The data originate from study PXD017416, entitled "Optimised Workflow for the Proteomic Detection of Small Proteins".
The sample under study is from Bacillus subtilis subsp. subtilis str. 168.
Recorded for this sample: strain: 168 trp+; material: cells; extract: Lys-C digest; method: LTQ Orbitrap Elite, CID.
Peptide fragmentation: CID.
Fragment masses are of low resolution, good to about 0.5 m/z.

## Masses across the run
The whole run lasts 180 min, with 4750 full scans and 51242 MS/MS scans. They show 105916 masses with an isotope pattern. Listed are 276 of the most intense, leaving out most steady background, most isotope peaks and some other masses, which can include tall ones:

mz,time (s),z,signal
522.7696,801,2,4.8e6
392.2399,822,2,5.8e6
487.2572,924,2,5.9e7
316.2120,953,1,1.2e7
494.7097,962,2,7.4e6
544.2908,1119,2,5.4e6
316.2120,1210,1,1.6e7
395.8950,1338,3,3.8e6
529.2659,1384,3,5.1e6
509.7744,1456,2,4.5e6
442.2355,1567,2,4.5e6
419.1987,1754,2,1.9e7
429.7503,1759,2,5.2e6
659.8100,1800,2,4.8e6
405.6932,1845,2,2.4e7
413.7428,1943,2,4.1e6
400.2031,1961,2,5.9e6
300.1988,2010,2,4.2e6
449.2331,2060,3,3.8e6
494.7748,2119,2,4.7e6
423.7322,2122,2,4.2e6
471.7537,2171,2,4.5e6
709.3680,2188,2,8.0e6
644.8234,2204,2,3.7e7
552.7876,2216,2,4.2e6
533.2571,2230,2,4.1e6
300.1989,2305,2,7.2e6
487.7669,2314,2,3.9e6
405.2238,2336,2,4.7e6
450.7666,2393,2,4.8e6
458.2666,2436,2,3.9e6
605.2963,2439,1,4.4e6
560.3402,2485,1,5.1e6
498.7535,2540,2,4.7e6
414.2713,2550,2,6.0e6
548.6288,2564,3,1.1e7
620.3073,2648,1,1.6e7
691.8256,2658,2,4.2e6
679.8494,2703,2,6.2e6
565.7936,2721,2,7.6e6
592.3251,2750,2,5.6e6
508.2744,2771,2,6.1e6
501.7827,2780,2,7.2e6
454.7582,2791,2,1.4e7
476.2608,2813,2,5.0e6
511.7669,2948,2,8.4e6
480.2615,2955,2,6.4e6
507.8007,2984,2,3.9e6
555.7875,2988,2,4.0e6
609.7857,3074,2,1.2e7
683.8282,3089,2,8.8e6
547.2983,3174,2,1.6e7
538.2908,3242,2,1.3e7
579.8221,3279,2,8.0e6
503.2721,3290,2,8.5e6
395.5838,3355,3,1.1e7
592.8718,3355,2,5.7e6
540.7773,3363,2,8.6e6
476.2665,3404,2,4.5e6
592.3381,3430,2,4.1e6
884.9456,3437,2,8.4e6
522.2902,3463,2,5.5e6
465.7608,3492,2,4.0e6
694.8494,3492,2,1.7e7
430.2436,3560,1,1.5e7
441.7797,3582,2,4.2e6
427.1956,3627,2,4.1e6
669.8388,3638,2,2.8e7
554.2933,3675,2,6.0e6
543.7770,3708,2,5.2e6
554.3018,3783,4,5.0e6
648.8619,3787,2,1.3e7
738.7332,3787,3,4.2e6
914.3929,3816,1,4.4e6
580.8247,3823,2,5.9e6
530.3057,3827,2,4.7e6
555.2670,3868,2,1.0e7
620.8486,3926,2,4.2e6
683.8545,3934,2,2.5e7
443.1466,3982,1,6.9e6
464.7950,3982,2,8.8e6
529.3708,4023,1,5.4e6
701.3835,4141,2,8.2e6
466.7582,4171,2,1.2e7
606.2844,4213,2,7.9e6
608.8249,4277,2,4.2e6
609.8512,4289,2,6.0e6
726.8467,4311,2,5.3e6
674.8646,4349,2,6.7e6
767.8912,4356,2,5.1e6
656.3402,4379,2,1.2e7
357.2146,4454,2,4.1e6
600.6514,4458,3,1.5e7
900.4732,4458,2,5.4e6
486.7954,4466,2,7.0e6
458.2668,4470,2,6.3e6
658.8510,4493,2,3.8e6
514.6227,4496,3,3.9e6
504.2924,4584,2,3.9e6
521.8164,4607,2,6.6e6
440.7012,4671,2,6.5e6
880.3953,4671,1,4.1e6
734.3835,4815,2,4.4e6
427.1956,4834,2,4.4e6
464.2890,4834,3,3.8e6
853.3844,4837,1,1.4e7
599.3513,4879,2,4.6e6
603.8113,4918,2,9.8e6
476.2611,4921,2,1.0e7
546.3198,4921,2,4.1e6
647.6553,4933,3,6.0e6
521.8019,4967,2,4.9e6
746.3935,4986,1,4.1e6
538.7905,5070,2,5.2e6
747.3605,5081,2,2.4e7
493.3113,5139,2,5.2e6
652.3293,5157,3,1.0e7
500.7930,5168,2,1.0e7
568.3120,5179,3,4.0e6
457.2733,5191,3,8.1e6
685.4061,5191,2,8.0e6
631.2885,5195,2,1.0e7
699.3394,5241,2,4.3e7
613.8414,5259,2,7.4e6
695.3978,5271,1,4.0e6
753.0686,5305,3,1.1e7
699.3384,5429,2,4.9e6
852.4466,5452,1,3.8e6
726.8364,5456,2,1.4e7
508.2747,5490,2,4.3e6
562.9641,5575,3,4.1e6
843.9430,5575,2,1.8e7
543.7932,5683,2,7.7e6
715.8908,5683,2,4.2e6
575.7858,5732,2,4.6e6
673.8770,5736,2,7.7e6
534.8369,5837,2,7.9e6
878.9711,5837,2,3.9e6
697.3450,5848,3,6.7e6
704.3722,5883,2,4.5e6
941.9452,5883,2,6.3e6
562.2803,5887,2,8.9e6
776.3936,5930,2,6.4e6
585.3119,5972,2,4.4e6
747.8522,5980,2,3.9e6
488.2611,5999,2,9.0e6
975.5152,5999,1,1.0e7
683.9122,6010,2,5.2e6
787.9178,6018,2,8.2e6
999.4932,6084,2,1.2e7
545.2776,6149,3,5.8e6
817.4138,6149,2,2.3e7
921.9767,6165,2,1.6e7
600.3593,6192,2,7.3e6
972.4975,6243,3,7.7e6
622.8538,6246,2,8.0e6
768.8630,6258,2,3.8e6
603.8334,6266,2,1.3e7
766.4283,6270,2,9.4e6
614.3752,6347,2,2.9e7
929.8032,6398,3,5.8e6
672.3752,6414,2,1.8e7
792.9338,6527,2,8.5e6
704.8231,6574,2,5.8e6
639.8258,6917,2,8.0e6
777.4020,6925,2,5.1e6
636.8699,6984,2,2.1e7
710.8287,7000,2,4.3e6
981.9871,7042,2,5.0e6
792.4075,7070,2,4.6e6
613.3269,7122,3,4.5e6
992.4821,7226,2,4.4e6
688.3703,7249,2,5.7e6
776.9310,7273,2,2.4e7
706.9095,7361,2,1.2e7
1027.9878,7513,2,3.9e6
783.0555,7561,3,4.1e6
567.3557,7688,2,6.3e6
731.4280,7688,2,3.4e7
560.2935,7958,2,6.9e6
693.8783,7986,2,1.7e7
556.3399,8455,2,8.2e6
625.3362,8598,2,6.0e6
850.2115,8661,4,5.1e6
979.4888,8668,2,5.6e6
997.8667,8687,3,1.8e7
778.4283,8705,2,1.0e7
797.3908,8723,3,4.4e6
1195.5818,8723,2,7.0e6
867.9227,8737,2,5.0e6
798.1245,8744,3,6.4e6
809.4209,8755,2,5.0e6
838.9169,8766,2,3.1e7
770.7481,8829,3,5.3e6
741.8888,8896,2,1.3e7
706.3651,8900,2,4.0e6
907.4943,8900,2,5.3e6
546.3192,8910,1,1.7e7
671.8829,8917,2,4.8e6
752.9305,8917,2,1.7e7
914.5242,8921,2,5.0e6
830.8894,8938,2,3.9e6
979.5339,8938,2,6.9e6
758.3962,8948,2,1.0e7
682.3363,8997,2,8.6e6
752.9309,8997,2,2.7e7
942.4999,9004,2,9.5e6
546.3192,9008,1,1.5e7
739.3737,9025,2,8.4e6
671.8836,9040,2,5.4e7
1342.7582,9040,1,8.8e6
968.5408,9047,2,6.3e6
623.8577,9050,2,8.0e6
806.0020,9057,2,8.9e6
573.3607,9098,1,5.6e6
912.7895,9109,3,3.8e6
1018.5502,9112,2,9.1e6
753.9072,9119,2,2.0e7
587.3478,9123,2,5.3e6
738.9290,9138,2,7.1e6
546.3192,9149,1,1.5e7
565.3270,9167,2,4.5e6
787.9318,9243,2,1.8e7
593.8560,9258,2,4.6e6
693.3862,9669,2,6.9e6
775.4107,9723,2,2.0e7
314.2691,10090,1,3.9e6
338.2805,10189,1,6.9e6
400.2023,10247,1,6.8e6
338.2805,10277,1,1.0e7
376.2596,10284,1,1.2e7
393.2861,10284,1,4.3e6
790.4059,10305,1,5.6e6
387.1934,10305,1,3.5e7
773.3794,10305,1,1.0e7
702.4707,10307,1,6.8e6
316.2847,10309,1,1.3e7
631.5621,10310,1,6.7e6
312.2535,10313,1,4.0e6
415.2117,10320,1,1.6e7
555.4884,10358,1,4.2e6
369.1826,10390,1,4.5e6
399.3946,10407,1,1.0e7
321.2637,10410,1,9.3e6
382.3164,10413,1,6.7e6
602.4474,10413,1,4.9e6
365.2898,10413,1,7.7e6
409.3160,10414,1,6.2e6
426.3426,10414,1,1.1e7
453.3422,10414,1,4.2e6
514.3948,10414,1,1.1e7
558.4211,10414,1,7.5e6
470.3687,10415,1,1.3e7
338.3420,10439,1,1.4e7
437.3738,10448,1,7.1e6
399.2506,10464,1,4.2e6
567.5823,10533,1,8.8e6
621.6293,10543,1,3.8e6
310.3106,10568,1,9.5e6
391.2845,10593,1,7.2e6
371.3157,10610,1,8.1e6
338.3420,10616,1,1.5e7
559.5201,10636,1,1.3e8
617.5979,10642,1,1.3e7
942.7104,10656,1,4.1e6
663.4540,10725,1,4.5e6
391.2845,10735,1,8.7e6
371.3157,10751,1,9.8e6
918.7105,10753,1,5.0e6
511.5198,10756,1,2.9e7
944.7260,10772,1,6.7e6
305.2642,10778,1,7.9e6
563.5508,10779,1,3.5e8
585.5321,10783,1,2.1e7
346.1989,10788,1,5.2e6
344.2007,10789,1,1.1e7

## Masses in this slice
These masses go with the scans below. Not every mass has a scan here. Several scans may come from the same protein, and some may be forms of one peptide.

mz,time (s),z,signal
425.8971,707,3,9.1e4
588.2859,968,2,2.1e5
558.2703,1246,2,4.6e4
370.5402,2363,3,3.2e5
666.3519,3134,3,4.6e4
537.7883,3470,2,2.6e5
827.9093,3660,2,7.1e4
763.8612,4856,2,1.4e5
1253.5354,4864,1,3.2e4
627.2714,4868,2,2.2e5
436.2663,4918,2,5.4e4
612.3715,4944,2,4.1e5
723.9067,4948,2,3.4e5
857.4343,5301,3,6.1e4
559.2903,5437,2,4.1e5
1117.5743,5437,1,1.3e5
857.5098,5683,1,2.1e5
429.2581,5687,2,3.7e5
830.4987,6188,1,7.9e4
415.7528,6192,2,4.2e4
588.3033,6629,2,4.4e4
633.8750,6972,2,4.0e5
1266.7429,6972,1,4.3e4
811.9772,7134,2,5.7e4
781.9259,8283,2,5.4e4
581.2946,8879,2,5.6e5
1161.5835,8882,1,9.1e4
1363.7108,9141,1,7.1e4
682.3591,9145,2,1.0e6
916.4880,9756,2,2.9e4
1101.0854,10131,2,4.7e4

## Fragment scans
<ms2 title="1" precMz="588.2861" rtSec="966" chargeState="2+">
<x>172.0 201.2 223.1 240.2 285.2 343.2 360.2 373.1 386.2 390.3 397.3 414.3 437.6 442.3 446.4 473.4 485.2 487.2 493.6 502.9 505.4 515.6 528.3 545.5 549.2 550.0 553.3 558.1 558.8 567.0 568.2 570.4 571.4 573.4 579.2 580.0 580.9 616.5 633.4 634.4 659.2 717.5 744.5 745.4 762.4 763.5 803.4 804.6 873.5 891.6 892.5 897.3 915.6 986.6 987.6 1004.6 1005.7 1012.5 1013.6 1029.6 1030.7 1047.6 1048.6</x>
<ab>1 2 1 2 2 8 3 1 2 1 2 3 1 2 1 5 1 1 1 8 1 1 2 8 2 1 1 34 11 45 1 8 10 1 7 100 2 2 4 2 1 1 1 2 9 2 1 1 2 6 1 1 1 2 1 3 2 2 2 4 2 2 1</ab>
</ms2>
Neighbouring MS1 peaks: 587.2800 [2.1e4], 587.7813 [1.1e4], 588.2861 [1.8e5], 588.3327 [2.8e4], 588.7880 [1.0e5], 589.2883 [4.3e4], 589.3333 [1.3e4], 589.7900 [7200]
Possible peptides:
1) [+43.0058]-QLEEQRSDK (85%)
From: Translation initiation factor IF-2 (infB, P17889)
Identified fragments:
633.4 y5
762.4 y6
891.6 y7
1004.6 y8
502.9 y8^2
285.2 b2
414.3 b3
1029.6 b8
397.3 b3-NH3
1012.5 b8-NH3
386.2 a3
634.4 y5 iso1
763.5 y6 iso1
892.5 y7 iso1
1005.7 y8 iso1
1013.6 b8-NH3 iso1
1030.7 b8 iso1

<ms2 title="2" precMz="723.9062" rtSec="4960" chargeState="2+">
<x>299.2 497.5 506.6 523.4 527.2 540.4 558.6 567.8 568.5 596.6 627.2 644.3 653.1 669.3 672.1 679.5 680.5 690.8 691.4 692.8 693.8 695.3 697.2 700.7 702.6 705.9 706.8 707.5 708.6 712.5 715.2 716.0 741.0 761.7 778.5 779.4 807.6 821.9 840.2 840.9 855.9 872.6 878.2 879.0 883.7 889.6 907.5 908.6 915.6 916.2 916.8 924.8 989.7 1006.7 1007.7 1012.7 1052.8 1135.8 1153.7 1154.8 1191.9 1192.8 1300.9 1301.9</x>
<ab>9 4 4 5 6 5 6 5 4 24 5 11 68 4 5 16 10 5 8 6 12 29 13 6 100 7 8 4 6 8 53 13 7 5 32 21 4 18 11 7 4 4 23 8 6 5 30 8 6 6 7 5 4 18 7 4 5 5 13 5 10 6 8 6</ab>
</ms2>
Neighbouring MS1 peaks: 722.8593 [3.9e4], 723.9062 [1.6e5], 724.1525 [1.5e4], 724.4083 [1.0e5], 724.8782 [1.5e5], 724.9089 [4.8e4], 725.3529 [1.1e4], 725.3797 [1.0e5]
Possible peptides:
1) [+43.0058]-VIGQVEVRQTFK (90%)
From: Translation initiation factor IF-2 (infB, P17889)
Identified fragments:
679.5 y5
778.5 y6
907.5 y7
1006.7 y8
1191.9 y10
596.6 y10^2
653.1 y11^2
540.4 b5
1052.8 b9
1153.7 b10
1300.9 b11
889.6 y7-H2O
1135.8 b10-H2O
715.2 precursor-H2O^2
779.4 y6 iso1
908.6 y7 iso1
1007.7 y8 iso1
1154.8 b10 iso1
1192.8 y10 iso1
1301.9 b11 iso1

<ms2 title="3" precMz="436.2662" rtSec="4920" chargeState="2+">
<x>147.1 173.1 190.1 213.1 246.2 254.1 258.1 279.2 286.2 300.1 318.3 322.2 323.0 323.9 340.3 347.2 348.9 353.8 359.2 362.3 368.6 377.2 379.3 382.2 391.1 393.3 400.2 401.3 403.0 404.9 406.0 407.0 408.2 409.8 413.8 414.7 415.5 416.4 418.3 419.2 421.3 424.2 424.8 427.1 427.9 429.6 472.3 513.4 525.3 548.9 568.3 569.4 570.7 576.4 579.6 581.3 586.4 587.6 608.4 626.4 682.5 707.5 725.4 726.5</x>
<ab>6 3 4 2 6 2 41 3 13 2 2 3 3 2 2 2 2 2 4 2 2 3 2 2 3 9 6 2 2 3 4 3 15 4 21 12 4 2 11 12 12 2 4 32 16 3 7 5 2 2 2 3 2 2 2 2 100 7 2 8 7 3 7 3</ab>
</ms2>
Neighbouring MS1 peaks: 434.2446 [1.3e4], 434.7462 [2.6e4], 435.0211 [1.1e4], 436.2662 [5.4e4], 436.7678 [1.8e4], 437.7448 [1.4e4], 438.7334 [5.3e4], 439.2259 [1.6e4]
Possible peptides:
1) [+57.0215]-DINLIVK (85%)
From: Translation initiation factor IF-2 (infB, P17889)
Identified fragments:
147.1 y1
246.2 y2
359.2 y3
472.3 y4
586.4 y5
173.1 b1
286.2 b2
400.2 b3
513.4 b4
626.4 b5
725.4 b6
569.4 y5-NH3
682.5 y6-NH3
382.2 b3-H2O
608.4 b5-H2O
258.1 a2
427.1 precursor-H2O^2
401.3 b3 iso1
587.6 y5 iso1
726.5 b6 iso1

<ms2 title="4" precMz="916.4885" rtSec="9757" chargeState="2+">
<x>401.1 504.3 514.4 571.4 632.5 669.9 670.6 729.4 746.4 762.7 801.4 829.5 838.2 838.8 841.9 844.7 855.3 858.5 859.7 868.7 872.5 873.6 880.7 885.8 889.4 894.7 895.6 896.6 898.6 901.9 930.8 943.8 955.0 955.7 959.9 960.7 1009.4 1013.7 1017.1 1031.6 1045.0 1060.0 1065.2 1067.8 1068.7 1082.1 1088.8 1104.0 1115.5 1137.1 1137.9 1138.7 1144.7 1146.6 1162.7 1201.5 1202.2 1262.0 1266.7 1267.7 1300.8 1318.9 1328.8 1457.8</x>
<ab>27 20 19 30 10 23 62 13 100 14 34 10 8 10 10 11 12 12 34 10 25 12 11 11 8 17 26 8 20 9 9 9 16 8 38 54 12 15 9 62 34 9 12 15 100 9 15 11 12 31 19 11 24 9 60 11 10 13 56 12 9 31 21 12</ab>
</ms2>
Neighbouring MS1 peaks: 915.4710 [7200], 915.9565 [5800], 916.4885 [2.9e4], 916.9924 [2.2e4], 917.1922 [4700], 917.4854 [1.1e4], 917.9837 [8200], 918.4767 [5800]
Possible peptides:
1) [+43.0058]-LMLLGVMATINQELDK (90%)
From: Translation initiation factor IF-2 (infB, P17889)
Identified fragments:
504.3 y4
632.5 y5
746.4 y6
859.7 y7
960.7 y8
1031.6 y9
1162.7 y10
1262.0 y11
1318.9 y12
838.8 y15^2
401.1 b3
514.4 b4
571.4 b5
670.6 b6
801.4 b7
872.5 b8
1328.8 b12
1457.8 b13
729.4 y6-NH3
1144.7 y10-H2O
955.7 b9-H2O
1068.7 b10-H2O
1300.8 y12-H2O or a12
873.6 b8 iso1

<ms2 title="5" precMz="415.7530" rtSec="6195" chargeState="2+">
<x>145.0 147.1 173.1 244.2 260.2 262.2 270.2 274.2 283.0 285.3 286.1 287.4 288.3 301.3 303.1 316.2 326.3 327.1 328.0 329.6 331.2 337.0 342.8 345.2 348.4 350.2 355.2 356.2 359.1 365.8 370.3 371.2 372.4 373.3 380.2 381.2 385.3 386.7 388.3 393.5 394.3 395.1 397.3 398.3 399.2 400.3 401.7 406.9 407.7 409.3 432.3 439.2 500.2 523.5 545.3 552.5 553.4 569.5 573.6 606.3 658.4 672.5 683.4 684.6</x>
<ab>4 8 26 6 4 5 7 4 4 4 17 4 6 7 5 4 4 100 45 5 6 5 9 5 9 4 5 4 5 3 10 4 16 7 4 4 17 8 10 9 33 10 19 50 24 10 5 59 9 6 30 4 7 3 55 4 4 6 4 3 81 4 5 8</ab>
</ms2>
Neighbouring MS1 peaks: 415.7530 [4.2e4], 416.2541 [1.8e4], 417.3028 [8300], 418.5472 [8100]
Possible peptides:
1) [+43.0058]-EILTALK (85%)
From: Translation initiation factor IF-2 (infB, P17889)
Identified fragments:
147.1 y1
260.2 y2
331.2 y3
432.3 y4
545.3 y5
658.4 y6
173.1 b1
286.1 b2
399.2 b3
381.2 b3-H2O
553.4 b5-H2O
145.0 a1
406.9 precursor-H2O^2

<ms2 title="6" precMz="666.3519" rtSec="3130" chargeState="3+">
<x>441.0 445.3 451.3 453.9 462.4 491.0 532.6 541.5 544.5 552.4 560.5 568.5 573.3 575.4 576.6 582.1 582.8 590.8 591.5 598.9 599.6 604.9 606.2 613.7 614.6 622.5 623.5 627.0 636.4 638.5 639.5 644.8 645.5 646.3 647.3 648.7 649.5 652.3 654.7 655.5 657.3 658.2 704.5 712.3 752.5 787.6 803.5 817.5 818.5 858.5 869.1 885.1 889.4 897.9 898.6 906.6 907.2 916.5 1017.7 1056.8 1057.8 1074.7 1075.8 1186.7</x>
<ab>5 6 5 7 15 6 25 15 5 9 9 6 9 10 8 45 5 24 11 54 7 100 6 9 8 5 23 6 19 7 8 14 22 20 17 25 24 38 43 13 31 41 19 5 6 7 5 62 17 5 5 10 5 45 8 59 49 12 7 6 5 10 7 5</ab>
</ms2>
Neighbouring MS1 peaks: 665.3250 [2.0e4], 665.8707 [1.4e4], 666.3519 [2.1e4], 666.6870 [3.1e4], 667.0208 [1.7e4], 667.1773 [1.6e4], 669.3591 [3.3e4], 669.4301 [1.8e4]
Possible peptides:
1) ANPNRQAK[+43.0058]GTVIEAELDK (40%)
From: Translation initiation factor IF-2 (infB, P17889), if the peptide is right
Identified fragments:
575.4 y5
704.5 y6
817.5 y7
916.5 y8
1017.7 y9
1074.7 y10
623.5 y11^2
906.6 y16^2
604.9 y16^3
752.5 b7
462.4 b8^2
491.0 b9^2
541.5 b10^2
590.8 b11^2
582.1 b11-H2O^2
818.5 y7 iso1
1075.8 y10 iso1

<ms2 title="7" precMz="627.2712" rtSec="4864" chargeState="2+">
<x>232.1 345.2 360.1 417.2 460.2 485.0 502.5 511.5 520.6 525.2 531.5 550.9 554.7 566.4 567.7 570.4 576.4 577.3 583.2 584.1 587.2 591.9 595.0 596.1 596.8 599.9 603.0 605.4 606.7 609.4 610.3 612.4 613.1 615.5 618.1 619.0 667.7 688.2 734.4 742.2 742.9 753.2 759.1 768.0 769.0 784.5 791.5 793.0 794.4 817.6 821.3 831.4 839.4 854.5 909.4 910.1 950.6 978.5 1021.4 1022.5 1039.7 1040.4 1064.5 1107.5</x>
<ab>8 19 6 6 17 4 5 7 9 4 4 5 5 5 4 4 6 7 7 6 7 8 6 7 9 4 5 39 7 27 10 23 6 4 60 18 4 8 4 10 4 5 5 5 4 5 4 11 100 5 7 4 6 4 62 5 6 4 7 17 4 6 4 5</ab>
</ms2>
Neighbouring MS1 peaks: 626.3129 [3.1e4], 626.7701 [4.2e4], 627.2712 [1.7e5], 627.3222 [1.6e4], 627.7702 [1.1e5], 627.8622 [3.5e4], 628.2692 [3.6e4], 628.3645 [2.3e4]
Possible peptides:
1) [+43.0058]-GMLDPEYEEK (85%)
From: Translation initiation factor IF-2 (infB, P17889)
Identified fragments:
794.4 y6
909.4 y7
1022.5 y8
577.3 y9^2
232.1 b2
345.2 b3
460.2 b4
978.5 b8
1107.5 b9
831.4 b7-H2O
618.1 precursor-H2O^2

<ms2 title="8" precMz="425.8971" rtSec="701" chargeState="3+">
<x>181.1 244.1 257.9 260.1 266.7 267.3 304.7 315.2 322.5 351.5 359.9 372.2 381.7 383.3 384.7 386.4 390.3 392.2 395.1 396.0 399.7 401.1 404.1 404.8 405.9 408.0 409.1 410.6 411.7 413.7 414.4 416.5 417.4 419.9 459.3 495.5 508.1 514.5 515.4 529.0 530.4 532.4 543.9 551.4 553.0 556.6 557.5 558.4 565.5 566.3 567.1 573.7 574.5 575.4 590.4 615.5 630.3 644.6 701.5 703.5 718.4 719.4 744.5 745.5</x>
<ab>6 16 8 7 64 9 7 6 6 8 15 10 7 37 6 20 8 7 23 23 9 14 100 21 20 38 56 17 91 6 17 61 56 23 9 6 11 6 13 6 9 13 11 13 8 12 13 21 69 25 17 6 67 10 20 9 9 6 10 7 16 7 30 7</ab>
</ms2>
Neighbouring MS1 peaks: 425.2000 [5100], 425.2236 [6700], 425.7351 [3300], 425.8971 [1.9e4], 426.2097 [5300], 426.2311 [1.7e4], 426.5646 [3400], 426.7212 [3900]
Possible peptides:
1) [+43.0058]-TARSVGEARASK (75%)
From: Translation initiation factor IF-2 (infB, P17889), if the peptide is right
Identified fragments:
532.4 y5
266.7 y5^2
718.4 y7
359.9 y7^2
409.1 y8^2
372.2 b3
459.3 b4
558.4 b5
615.5 b6
744.5 b7
408.0 b8^2
565.5 b11^2
514.5 y5-H2O
515.4 y5-NH3
719.4 y7 iso1
745.5 b7 iso1

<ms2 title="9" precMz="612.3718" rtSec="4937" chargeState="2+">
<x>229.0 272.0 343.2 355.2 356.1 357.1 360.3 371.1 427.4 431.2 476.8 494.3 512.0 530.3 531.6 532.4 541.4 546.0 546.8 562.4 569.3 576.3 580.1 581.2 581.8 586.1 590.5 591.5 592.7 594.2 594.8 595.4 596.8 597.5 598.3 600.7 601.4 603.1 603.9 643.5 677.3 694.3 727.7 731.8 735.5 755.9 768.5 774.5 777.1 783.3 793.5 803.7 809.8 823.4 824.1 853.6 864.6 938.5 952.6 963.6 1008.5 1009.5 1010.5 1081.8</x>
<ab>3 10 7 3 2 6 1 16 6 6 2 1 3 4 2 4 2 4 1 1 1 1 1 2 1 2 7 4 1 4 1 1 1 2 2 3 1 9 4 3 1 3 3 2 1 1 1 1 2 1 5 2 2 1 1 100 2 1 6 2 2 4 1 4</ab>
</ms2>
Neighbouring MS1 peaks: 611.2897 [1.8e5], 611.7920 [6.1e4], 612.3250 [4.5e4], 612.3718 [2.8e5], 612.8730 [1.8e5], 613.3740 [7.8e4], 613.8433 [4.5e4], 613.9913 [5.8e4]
Possible peptides:
1) AAEVPIIVAVNK (99%)
From: Translation initiation factor IF-2 (infB, P17889)
Identified fragments:
431.2 y4
530.3 y5
643.5 y6
853.6 y8
427.4 y8^2
952.6 y9
476.8 y9^2
541.4 y10^2
272.0 b3
371.1 b4
694.3 b7
793.5 b8
963.6 b10
603.1 precursor-H2O^2

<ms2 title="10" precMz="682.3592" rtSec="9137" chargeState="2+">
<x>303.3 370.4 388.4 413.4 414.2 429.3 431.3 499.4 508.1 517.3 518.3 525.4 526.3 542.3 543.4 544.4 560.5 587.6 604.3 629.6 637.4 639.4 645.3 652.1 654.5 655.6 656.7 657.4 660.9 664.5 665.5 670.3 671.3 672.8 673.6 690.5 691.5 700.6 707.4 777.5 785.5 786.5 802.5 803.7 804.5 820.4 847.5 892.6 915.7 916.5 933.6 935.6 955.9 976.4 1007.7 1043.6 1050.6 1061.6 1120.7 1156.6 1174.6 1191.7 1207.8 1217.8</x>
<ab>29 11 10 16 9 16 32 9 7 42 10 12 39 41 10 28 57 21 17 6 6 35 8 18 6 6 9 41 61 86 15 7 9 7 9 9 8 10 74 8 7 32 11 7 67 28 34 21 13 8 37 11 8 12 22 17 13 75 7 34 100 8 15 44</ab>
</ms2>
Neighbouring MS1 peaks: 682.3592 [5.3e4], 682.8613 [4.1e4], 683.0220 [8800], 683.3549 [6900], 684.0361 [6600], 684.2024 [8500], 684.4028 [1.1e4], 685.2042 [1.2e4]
Possible peptides:
1) LSLDDLFEQIK[+43.0058] (90%)
From: Translation initiation factor IF-2 (infB, P17889)
Identified fragments:
303.3 y2
431.3 y3
560.5 y4
707.4 y5
820.4 y6
935.6 y7
1050.6 y8
429.3 b4
544.4 b5
657.4 b6
804.5 b7
933.6 b8
1061.6 b9
1174.6 b10
413.4 y3-H2O
542.3 y4-H2O
802.5 y6-H2O
639.4 b6-H2O
786.5 b7-H2O
1043.6 b9-H2O
673.6 precursor-H2O^2
543.4 y4-H2O iso1
803.7 y6-H2O iso1

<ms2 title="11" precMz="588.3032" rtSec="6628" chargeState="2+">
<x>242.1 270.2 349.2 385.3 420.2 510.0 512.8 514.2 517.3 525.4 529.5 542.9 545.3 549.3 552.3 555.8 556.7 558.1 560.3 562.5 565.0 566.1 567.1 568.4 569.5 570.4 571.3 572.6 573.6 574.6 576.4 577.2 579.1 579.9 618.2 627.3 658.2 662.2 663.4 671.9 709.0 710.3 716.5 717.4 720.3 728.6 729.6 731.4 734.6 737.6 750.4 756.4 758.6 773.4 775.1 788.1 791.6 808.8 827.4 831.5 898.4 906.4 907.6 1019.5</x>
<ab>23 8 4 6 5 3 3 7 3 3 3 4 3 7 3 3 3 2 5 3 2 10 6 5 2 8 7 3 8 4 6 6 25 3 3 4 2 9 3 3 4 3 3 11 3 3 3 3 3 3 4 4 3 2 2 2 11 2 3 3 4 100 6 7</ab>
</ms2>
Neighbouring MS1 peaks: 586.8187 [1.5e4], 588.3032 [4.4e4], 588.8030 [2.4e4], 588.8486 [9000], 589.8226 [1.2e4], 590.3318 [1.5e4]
Possible peptides:
1) [+57.0215]-VIDEIEAAMK (85%)
From: Translation initiation factor IF-2 (infB, P17889)
Identified fragments:
349.2 y3
420.2 y4
549.3 y5
662.2 y6
791.6 y7
906.4 y8
1019.5 y9
270.2 b2
385.3 b3
514.2 b4
627.3 b5
756.4 b6
827.4 b7
898.4 b8
773.4 y7-H2O
242.1 a2
579.1 precursor-H2O^2
663.4 y6 iso1
907.6 y8 iso1

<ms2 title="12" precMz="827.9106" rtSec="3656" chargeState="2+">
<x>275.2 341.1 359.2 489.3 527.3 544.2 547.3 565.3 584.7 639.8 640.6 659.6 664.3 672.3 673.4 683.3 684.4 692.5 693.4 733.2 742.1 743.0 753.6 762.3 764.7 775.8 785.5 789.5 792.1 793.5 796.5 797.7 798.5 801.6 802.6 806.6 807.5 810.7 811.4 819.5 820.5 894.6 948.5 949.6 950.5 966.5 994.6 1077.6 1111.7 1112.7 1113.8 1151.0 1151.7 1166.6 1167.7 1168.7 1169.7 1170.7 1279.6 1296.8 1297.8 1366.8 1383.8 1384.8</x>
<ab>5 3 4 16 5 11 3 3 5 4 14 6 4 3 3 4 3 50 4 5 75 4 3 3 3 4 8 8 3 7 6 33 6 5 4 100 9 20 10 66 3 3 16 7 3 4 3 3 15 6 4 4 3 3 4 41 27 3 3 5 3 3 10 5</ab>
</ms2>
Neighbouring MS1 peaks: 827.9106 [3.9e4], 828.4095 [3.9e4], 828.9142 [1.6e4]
Possible peptides:
1) [+43.0058]-EVSQGYEC[+57.0215]GITIKK (90%)
From: Translation initiation factor IF-2 (infB, P17889)
Identified fragments:
275.2 y2
489.3 y4
659.6 y6
819.5 y7
948.5 y8
1111.7 y9
1168.7 y10
1296.8 y11
1383.8 y12
692.5 y12^2
742.1 y13^2
359.2 b3
544.2 b5
1166.6 b10
801.6 y7-H2O
1151.7 y10-NH3
1279.6 y11-NH3
1366.8 y12-NH3
341.1 b3-H2O
527.3 b5-NH3
820.5 y7 iso1
949.6 y8 iso1
1112.7 y9 iso1
1169.7 y10 iso1
1297.8 y11 iso1
1384.8 y12 iso1

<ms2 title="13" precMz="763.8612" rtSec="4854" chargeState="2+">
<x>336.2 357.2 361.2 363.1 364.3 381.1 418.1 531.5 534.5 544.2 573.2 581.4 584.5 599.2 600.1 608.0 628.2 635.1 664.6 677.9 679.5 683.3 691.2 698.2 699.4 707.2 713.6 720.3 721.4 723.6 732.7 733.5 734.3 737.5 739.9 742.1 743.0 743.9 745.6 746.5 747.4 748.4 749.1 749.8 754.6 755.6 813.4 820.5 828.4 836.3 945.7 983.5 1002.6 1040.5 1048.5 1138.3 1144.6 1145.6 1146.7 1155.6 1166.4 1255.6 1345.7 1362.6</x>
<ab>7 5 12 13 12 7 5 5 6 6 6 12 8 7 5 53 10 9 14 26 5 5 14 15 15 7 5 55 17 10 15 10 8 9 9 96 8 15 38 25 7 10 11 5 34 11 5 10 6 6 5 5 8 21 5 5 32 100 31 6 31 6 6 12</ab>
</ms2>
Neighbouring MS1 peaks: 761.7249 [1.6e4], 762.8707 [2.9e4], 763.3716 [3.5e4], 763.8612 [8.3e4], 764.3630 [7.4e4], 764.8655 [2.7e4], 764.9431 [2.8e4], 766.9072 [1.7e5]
Against scan 12, this peptide measures about 128.10 Da lighter. The peaks in common include scan 12's b5 and b10. Shifted by that mass: that scan's y4 to 361.2 (y3 here), y6 to 531.5 (y5 here), y7 to 691.2 (y6 here), y8 to 820.5 (y7 here), y9 to 983.5 (y8 here).
Possible peptides:
1) [+43.0058]-EVSQGYEC[+57.0215]GITIK (85%)
From: Translation initiation factor IF-2 (infB, P17889)
Identified fragments:
361.2 y3
531.5 y5
691.2 y6
820.5 y7
983.5 y8
1040.5 y9
1255.6 y11
628.2 y11^2
677.9 y12^2
544.2 b5
707.2 b6
836.3 b7
1166.4 b10
1362.6 b12-H2O
754.6 precursor-H2O^2

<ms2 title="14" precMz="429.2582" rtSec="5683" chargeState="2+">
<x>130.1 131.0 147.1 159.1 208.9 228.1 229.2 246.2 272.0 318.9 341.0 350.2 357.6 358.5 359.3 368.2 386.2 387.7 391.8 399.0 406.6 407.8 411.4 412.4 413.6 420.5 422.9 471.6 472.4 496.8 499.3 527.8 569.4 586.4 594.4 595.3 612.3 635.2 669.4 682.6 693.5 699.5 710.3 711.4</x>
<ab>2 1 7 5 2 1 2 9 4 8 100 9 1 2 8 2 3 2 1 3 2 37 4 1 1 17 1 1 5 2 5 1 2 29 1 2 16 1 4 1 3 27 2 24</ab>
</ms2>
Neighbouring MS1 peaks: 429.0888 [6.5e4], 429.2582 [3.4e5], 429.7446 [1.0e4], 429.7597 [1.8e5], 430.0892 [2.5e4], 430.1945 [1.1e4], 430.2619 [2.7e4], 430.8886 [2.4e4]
Against scan 3, this peptide measures about 14.02 Da lighter. Shared peaks include that scan's y1, y2, y3, y4 and y5. Shifted by that mass: that scan's b1 to 159.1, b2 to 272.0, b3 to 386.2, b4 to 499.3, b5 to 612.3.
Possible peptides:
1) [+43.0058]-DINLIVK (90%)
From: Translation initiation factor IF-2 (infB, P17889)
Identified fragments:
147.1 y1
246.2 y2
359.3 y3
472.4 y4
586.4 y5
699.5 y6
350.2 y6^2
159.1 b1
272.0 b2
386.2 b3
499.3 b4
612.3 b5
711.4 b6
229.2 y2-NH3
693.5 b6-H2O
420.5 precursor-H2O^2

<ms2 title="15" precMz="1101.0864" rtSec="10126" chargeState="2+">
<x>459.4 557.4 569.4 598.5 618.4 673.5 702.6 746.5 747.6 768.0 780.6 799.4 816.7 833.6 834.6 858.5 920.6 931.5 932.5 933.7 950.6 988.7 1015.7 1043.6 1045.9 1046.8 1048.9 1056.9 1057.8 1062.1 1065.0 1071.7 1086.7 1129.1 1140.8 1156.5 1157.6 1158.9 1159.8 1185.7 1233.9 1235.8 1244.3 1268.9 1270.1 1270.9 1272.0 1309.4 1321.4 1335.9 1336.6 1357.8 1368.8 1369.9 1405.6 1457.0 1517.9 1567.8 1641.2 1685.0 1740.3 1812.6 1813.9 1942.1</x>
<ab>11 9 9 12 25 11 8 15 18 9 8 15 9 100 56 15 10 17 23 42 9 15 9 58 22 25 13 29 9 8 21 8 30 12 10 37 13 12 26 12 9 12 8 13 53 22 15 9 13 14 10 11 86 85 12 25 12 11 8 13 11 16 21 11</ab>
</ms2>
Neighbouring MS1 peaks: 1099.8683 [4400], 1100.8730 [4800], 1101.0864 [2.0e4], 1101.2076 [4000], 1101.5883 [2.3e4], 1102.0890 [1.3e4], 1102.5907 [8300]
Possible peptides:
1) [+43.0058]-GIDELVEMILLVSEVEELK (90%)
From: Translation initiation factor IF-2 (infB, P17889)
Identified fragments:
746.5 y6
833.6 y7
932.5 y8
1045.9 y9
1158.9 y10
799.4 b7
1043.6 b9
1156.5 b10
1368.8 b12
1942.1 b17
1140.8 y10-H2O
834.6 y7 iso1
1157.6 b10 iso1
1369.9 b12 iso1

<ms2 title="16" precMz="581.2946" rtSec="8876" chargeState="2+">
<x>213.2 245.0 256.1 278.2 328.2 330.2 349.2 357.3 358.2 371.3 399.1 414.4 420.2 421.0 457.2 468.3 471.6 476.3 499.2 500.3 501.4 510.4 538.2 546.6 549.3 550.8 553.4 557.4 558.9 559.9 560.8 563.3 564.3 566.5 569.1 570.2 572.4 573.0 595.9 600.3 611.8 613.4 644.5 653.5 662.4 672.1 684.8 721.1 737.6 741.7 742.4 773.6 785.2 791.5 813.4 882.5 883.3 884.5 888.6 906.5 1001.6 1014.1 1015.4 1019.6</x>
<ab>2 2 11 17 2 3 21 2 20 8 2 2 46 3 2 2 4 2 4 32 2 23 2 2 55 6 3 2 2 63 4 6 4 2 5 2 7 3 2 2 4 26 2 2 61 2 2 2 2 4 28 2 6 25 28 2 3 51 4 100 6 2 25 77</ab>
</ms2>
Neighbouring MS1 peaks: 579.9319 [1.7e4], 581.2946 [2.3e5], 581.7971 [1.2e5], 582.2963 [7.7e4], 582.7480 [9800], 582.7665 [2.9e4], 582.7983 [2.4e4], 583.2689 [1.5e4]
Relative to scan 11, the neutral mass is about 14.02 Da lighter. Shared peaks include that scan's y3, y4, y5, y6, y7, y8 and y9. Shifted by that mass: that scan's b2 to 256.1, b3 to 371.3, b4 to 500.3, b5 to 613.4, b6 to 742.4.
Possible peptides:
1) [+43.0058]-VIDEIEAAMK (90%)
From: Translation initiation factor IF-2 (infB, P17889)
Identified fragments:
278.2 y2
349.2 y3
420.2 y4
549.3 y5
662.4 y6
791.5 y7
906.5 y8
1019.6 y9
510.4 y9^2
256.1 b2
371.3 b3
500.3 b4
613.4 b5
742.4 b6
813.4 b7
884.5 b8
1015.4 b9
1001.6 y9-H2O
572.4 precursor-H2O^2
501.4 b4 iso1

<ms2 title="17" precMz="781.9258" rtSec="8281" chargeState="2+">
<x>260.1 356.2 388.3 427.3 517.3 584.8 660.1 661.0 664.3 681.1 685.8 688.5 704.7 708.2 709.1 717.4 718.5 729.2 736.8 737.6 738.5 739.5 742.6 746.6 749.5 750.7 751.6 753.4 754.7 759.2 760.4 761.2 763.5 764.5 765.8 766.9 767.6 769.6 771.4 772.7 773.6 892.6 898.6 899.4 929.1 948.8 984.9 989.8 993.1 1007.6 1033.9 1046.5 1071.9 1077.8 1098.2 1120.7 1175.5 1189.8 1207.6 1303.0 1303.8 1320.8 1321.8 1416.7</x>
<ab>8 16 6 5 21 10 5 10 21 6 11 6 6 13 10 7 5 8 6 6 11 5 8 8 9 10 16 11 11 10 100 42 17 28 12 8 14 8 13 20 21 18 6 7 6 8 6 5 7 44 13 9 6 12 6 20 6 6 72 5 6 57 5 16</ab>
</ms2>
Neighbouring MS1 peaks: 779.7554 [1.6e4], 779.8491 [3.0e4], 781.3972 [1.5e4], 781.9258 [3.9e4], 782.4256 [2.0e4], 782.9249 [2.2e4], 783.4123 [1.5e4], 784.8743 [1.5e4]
Possible peptides:
1) [+43.0058]-AKLSLDDLFEQIK (55%)
2) AK[+43.0058]LSLDDLFEQIK (30%)
The site of the modification is ambiguous.
From: Translation initiation factor IF-2 (infB, P17889)
Identified fragments, taking the likeliest candidate:
388.3 y3
517.3 y4
664.3 y5
892.6 y7
1007.6 y8
1120.7 y9
1207.6 y10
1320.8 y11
661.0 y11^2
356.2 b3
899.4 b8
1046.5 b9
1175.5 b10
1416.7 b12
760.4 y6-NH3
761.2 y6-NH3 iso1
1321.8 y11 iso1

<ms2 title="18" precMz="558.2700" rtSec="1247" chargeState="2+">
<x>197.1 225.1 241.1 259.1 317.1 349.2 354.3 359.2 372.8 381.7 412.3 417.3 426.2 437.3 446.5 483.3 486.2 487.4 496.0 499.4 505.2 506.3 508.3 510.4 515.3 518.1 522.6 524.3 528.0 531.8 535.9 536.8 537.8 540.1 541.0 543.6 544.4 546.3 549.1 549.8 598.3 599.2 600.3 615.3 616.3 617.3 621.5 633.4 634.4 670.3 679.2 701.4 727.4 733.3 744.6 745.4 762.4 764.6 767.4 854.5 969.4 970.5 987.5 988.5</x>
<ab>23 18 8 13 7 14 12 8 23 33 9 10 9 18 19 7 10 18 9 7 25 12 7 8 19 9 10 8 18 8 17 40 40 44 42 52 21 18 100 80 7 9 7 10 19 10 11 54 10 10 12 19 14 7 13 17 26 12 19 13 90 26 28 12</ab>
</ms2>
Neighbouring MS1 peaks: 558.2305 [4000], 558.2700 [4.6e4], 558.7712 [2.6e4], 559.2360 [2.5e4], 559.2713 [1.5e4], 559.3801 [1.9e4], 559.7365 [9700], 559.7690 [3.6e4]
Relative to scan 1, the neutral mass is about 60.03 Da lighter. Recurring here: scan 1's y5 and y6. Moved by the same mass: scan 1's b2 to 225.1, b3 to 354.3, b8 to 969.4.
Possible peptides:
1) [-17.0265]-QLEEQRSDK (99%)
From: Translation initiation factor IF-2 (infB, P17889)
Identified fragments:
349.2 y3
505.2 y4
633.4 y5
317.1 y5^2
762.4 y6
381.7 y6^2
225.1 b2
354.3 b3
483.3 b4
767.4 b6
854.5 b7
969.4 b8
615.3 y5-H2O
616.3 y5-NH3
197.1 a2
549.1 precursor-H2O^2
617.3 y5-NH3 iso1
634.4 y5 iso1
970.5 b8 iso1

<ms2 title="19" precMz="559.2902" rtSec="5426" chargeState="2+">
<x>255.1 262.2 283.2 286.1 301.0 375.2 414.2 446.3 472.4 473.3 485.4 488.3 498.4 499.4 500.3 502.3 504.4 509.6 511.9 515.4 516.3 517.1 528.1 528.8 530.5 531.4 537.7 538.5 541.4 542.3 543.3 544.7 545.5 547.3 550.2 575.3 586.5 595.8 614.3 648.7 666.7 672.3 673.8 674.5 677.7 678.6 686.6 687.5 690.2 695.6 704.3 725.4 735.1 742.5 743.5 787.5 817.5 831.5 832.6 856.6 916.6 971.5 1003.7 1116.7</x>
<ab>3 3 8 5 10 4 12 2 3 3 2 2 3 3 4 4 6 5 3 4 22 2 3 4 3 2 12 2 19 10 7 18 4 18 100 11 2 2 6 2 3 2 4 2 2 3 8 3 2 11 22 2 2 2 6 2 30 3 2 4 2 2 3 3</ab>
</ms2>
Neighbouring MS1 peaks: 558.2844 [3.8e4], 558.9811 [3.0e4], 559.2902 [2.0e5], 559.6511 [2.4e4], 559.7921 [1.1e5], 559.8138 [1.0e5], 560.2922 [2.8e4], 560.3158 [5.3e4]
Possible peptides:
1) [+43.0058]-GTVIEAELDK (85%)
From: Translation initiation factor IF-2 (infB, P17889)
Identified fragments:
262.2 y2
375.2 y3
504.4 y4
575.3 y5
704.3 y6
817.5 y7
916.6 y8
301.0 b3
414.2 b4
614.3 b6
743.5 b7
856.6 b8
971.5 b9
283.2 b3-H2O
725.4 b7-H2O
550.2 precursor-H2O^2

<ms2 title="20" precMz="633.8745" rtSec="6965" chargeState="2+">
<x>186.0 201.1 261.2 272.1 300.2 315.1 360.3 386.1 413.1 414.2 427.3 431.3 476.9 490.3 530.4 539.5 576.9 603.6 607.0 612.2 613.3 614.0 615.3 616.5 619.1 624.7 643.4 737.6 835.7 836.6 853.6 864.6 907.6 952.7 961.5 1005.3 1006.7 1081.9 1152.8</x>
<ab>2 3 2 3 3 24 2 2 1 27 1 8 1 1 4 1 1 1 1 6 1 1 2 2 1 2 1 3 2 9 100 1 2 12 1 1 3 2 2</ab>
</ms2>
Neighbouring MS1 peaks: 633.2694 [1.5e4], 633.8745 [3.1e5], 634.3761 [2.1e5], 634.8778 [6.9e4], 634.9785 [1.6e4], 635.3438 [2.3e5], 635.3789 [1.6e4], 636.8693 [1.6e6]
Compared with scan 9, the neutral mass is about 43.01 Da heavier. Recurring here: that scan's y4, y5, y8 and y9. Shifted by that mass: that scan's b3 to 315.1, b4 to 414.2, b7 to 737.6, b8 to 836.6, b10 to 1006.7.
Possible peptides:
1) [+43.0058]-AAEVPIIVAVNK (90%)
From: Translation initiation factor IF-2 (infB, P17889)
Identified fragments:
261.2 y2
360.3 y3
431.3 y4
530.4 y5
853.6 y8
952.7 y9
315.1 b3
414.2 b4
737.6 b7
836.6 b8
907.6 b9
1006.7 b10
835.7 y8-H2O

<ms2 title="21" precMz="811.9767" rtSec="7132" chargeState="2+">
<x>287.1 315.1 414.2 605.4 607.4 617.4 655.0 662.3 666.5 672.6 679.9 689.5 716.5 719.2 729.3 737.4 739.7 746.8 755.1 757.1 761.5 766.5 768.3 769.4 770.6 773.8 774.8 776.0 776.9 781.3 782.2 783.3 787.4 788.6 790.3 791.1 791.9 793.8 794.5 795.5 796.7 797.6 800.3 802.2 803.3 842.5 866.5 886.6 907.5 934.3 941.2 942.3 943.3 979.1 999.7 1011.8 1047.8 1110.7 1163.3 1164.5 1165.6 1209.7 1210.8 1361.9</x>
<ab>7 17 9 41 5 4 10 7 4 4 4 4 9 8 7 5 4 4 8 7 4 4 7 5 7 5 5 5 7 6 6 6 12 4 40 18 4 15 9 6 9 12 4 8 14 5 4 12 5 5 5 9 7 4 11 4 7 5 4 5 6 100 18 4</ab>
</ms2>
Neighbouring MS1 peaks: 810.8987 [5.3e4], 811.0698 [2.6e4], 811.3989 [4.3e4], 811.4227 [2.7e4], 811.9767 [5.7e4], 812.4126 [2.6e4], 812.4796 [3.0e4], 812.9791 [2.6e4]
Relative to scan 20, this peptide measures about 356.20 Da heavier. Shared peaks include scan 20's b3, b4, b7 and b9. Shifted by that mass: that scan's y2 to 617.4 (y5 here), y3 to 716.5 (y6 here), y4 to 787.4 (y7 here), y5 to 886.6 (y8 here), y8 to 1209.7 (y11 here).
Possible peptides:
1) [+43.0058]-AAEVPIIVAVNKIDK (85%)
From: Translation initiation factor IF-2 (infB, P17889)
Identified fragments:
617.4 y5
716.5 y6
787.4 y7
886.6 y8
999.7 y9
1209.7 y11
605.4 y11^2
655.0 y12^2
755.1 y14^2
315.1 b3
414.2 b4
737.4 b7
907.5 b9
1361.9 b13
287.1 a3
803.3 precursor-H2O^2
1210.8 y11 iso1

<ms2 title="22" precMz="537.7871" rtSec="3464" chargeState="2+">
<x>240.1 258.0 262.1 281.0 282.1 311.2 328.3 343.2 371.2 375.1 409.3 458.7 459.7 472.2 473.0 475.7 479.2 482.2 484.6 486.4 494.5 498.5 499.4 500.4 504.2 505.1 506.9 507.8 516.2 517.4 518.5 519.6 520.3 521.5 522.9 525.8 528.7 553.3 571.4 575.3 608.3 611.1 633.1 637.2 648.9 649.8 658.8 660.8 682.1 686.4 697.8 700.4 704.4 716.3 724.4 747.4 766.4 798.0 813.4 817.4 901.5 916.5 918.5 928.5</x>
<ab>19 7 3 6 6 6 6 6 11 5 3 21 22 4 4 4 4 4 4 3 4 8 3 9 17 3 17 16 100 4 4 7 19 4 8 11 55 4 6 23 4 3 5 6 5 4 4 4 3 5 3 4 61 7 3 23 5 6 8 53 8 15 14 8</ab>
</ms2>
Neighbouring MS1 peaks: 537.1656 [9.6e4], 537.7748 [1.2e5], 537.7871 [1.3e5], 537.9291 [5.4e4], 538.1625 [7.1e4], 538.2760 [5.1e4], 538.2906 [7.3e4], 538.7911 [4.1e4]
Relative to scan 19, the neutral mass is about 43.01 Da lighter. The peaks in common include scan 19's y2, y3, y4, y5, y6, y7 and y8. Moved by the same mass: scan 19's b3 to 258.0, b4 to 371.2, b6 to 571.4, b7 to 700.4, b8 to 813.4.
Possible peptides:
1) GTVIEAELDK (99%)
From: Translation initiation factor IF-2 (infB, P17889)
Identified fragments:
262.1 y2
375.1 y3
504.2 y4
575.3 y5
704.4 y6
817.4 y7
916.5 y8
458.7 y8^2
258.0 b3
371.2 b4
500.4 b5
571.4 b6
700.4 b7
813.4 b8
928.5 b9
686.4 y6-H2O
240.1 b3-H2O
482.2 b5-H2O
553.3 b6-H2O
343.2 a4
528.7 precursor-H2O^2
505.1 y4 iso1

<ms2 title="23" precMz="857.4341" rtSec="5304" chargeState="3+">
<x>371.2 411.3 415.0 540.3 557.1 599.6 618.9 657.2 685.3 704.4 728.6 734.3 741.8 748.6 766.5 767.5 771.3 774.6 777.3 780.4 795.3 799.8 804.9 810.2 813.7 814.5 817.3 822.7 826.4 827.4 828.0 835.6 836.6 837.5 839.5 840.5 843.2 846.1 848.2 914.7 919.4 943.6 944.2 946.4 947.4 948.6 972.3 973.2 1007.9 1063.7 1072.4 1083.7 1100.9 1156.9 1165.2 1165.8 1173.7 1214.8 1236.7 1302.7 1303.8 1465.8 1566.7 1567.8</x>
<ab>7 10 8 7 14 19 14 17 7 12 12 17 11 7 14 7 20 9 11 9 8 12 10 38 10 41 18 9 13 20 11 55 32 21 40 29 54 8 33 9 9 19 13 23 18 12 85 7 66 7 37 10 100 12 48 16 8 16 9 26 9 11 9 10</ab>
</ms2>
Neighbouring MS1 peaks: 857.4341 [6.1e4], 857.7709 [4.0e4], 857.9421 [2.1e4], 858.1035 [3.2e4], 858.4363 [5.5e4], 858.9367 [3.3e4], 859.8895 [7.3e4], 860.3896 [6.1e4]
Possible peptides:
1) [+43.0058]-VVEGEAGGITQHIGAYQIEENGKK (80%)
From: Translation initiation factor IF-2 (infB, P17889), if the peptide is right
Identified fragments:
704.4 y6
817.3 y7
1236.7 y11
618.9 y11^2
943.6 y17^2
972.3 y18^2
1007.9 y19^2
1072.4 y20^2
1100.9 y21^2
734.3 y21^3
1165.2 y22^2
777.3 y22^3
1214.8 y23^2
810.2 y23^3
371.2 b3
557.1 b5
685.3 b7
813.7 b16^2
540.3 b5-NH3
827.4 a9

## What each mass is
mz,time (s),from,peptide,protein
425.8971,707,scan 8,[+43.0058]-TARSVGEARASK (uncertain),"infB, if the peptide is right"
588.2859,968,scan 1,[+43.0058]-QLEEQRSDK,infB
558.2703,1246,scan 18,[-17.0265]-QLEEQRSDK,infB
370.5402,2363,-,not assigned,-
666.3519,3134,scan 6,ANPNRQAK[+43.0058]GTVIEAELDK (only a guess),"infB, if the peptide is right"
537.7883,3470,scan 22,GTVIEAELDK,infB
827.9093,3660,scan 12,[+43.0058]-EVSQGYEC[+57.0215]GITIKK,infB
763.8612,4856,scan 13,[+43.0058]-EVSQGYEC[+57.0215]GITIK,infB
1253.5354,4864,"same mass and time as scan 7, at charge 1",[+43.0058]-GMLDPEYEEK,infB
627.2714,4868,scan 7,[+43.0058]-GMLDPEYEEK,infB
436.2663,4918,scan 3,[+57.0215]-DINLIVK,infB
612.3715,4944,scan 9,AAEVPIIVAVNK,infB
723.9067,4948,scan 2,[+43.0058]-VIGQVEVRQTFK,infB
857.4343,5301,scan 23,[+43.0058]-VVEGEAGGITQHIGAYQIEENGKK (uncertain),"infB, if the peptide is right"
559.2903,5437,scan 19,[+43.0058]-GTVIEAELDK,infB
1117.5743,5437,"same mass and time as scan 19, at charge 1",[+43.0058]-GTVIEAELDK,infB
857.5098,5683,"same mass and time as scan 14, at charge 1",[+43.0058]-DINLIVK,infB
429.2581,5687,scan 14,[+43.0058]-DINLIVK,infB
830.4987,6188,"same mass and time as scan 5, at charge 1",[+43.0058]-EILTALK,infB
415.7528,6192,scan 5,[+43.0058]-EILTALK,infB
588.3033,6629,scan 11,[+57.0215]-VIDEIEAAMK,infB
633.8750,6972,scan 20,[+43.0058]-AAEVPIIVAVNK,infB
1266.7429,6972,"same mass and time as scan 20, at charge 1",[+43.0058]-AAEVPIIVAVNK,infB
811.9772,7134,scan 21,[+43.0058]-AAEVPIIVAVNKIDK,infB
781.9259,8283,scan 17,[+43.0058]-AKLSLDDLFEQIK (site uncertain),infB
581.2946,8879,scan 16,[+43.0058]-VIDEIEAAMK,infB
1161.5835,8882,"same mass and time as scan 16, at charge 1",[+43.0058]-VIDEIEAAMK,infB
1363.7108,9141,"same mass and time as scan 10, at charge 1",LSLDDLFEQIK[+43.0058],infB
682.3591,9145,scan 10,LSLDDLFEQIK[+43.0058],infB
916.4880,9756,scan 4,[+43.0058]-LMLLGVMATINQELDK,infB
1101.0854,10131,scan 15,[+43.0058]-GIDELVEMILLVSEVEELK,infB

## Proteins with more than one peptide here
- Scans 1, 2, 3, 4, 5, 7, 9, 10, 11, 12, 13, 14, 15, 16, 17, 18, 19, 20, 21 and 22: 15 peptides of Translation initiation factor IF-2 (infB, P17889). These scans cover residues 19-25, 163-178, 316-330, 368-386, 395-404, 489-510, 516-522, 602-633 and 682-695 of its 716 residues. Scans 6, 8 and 23 may belong here too.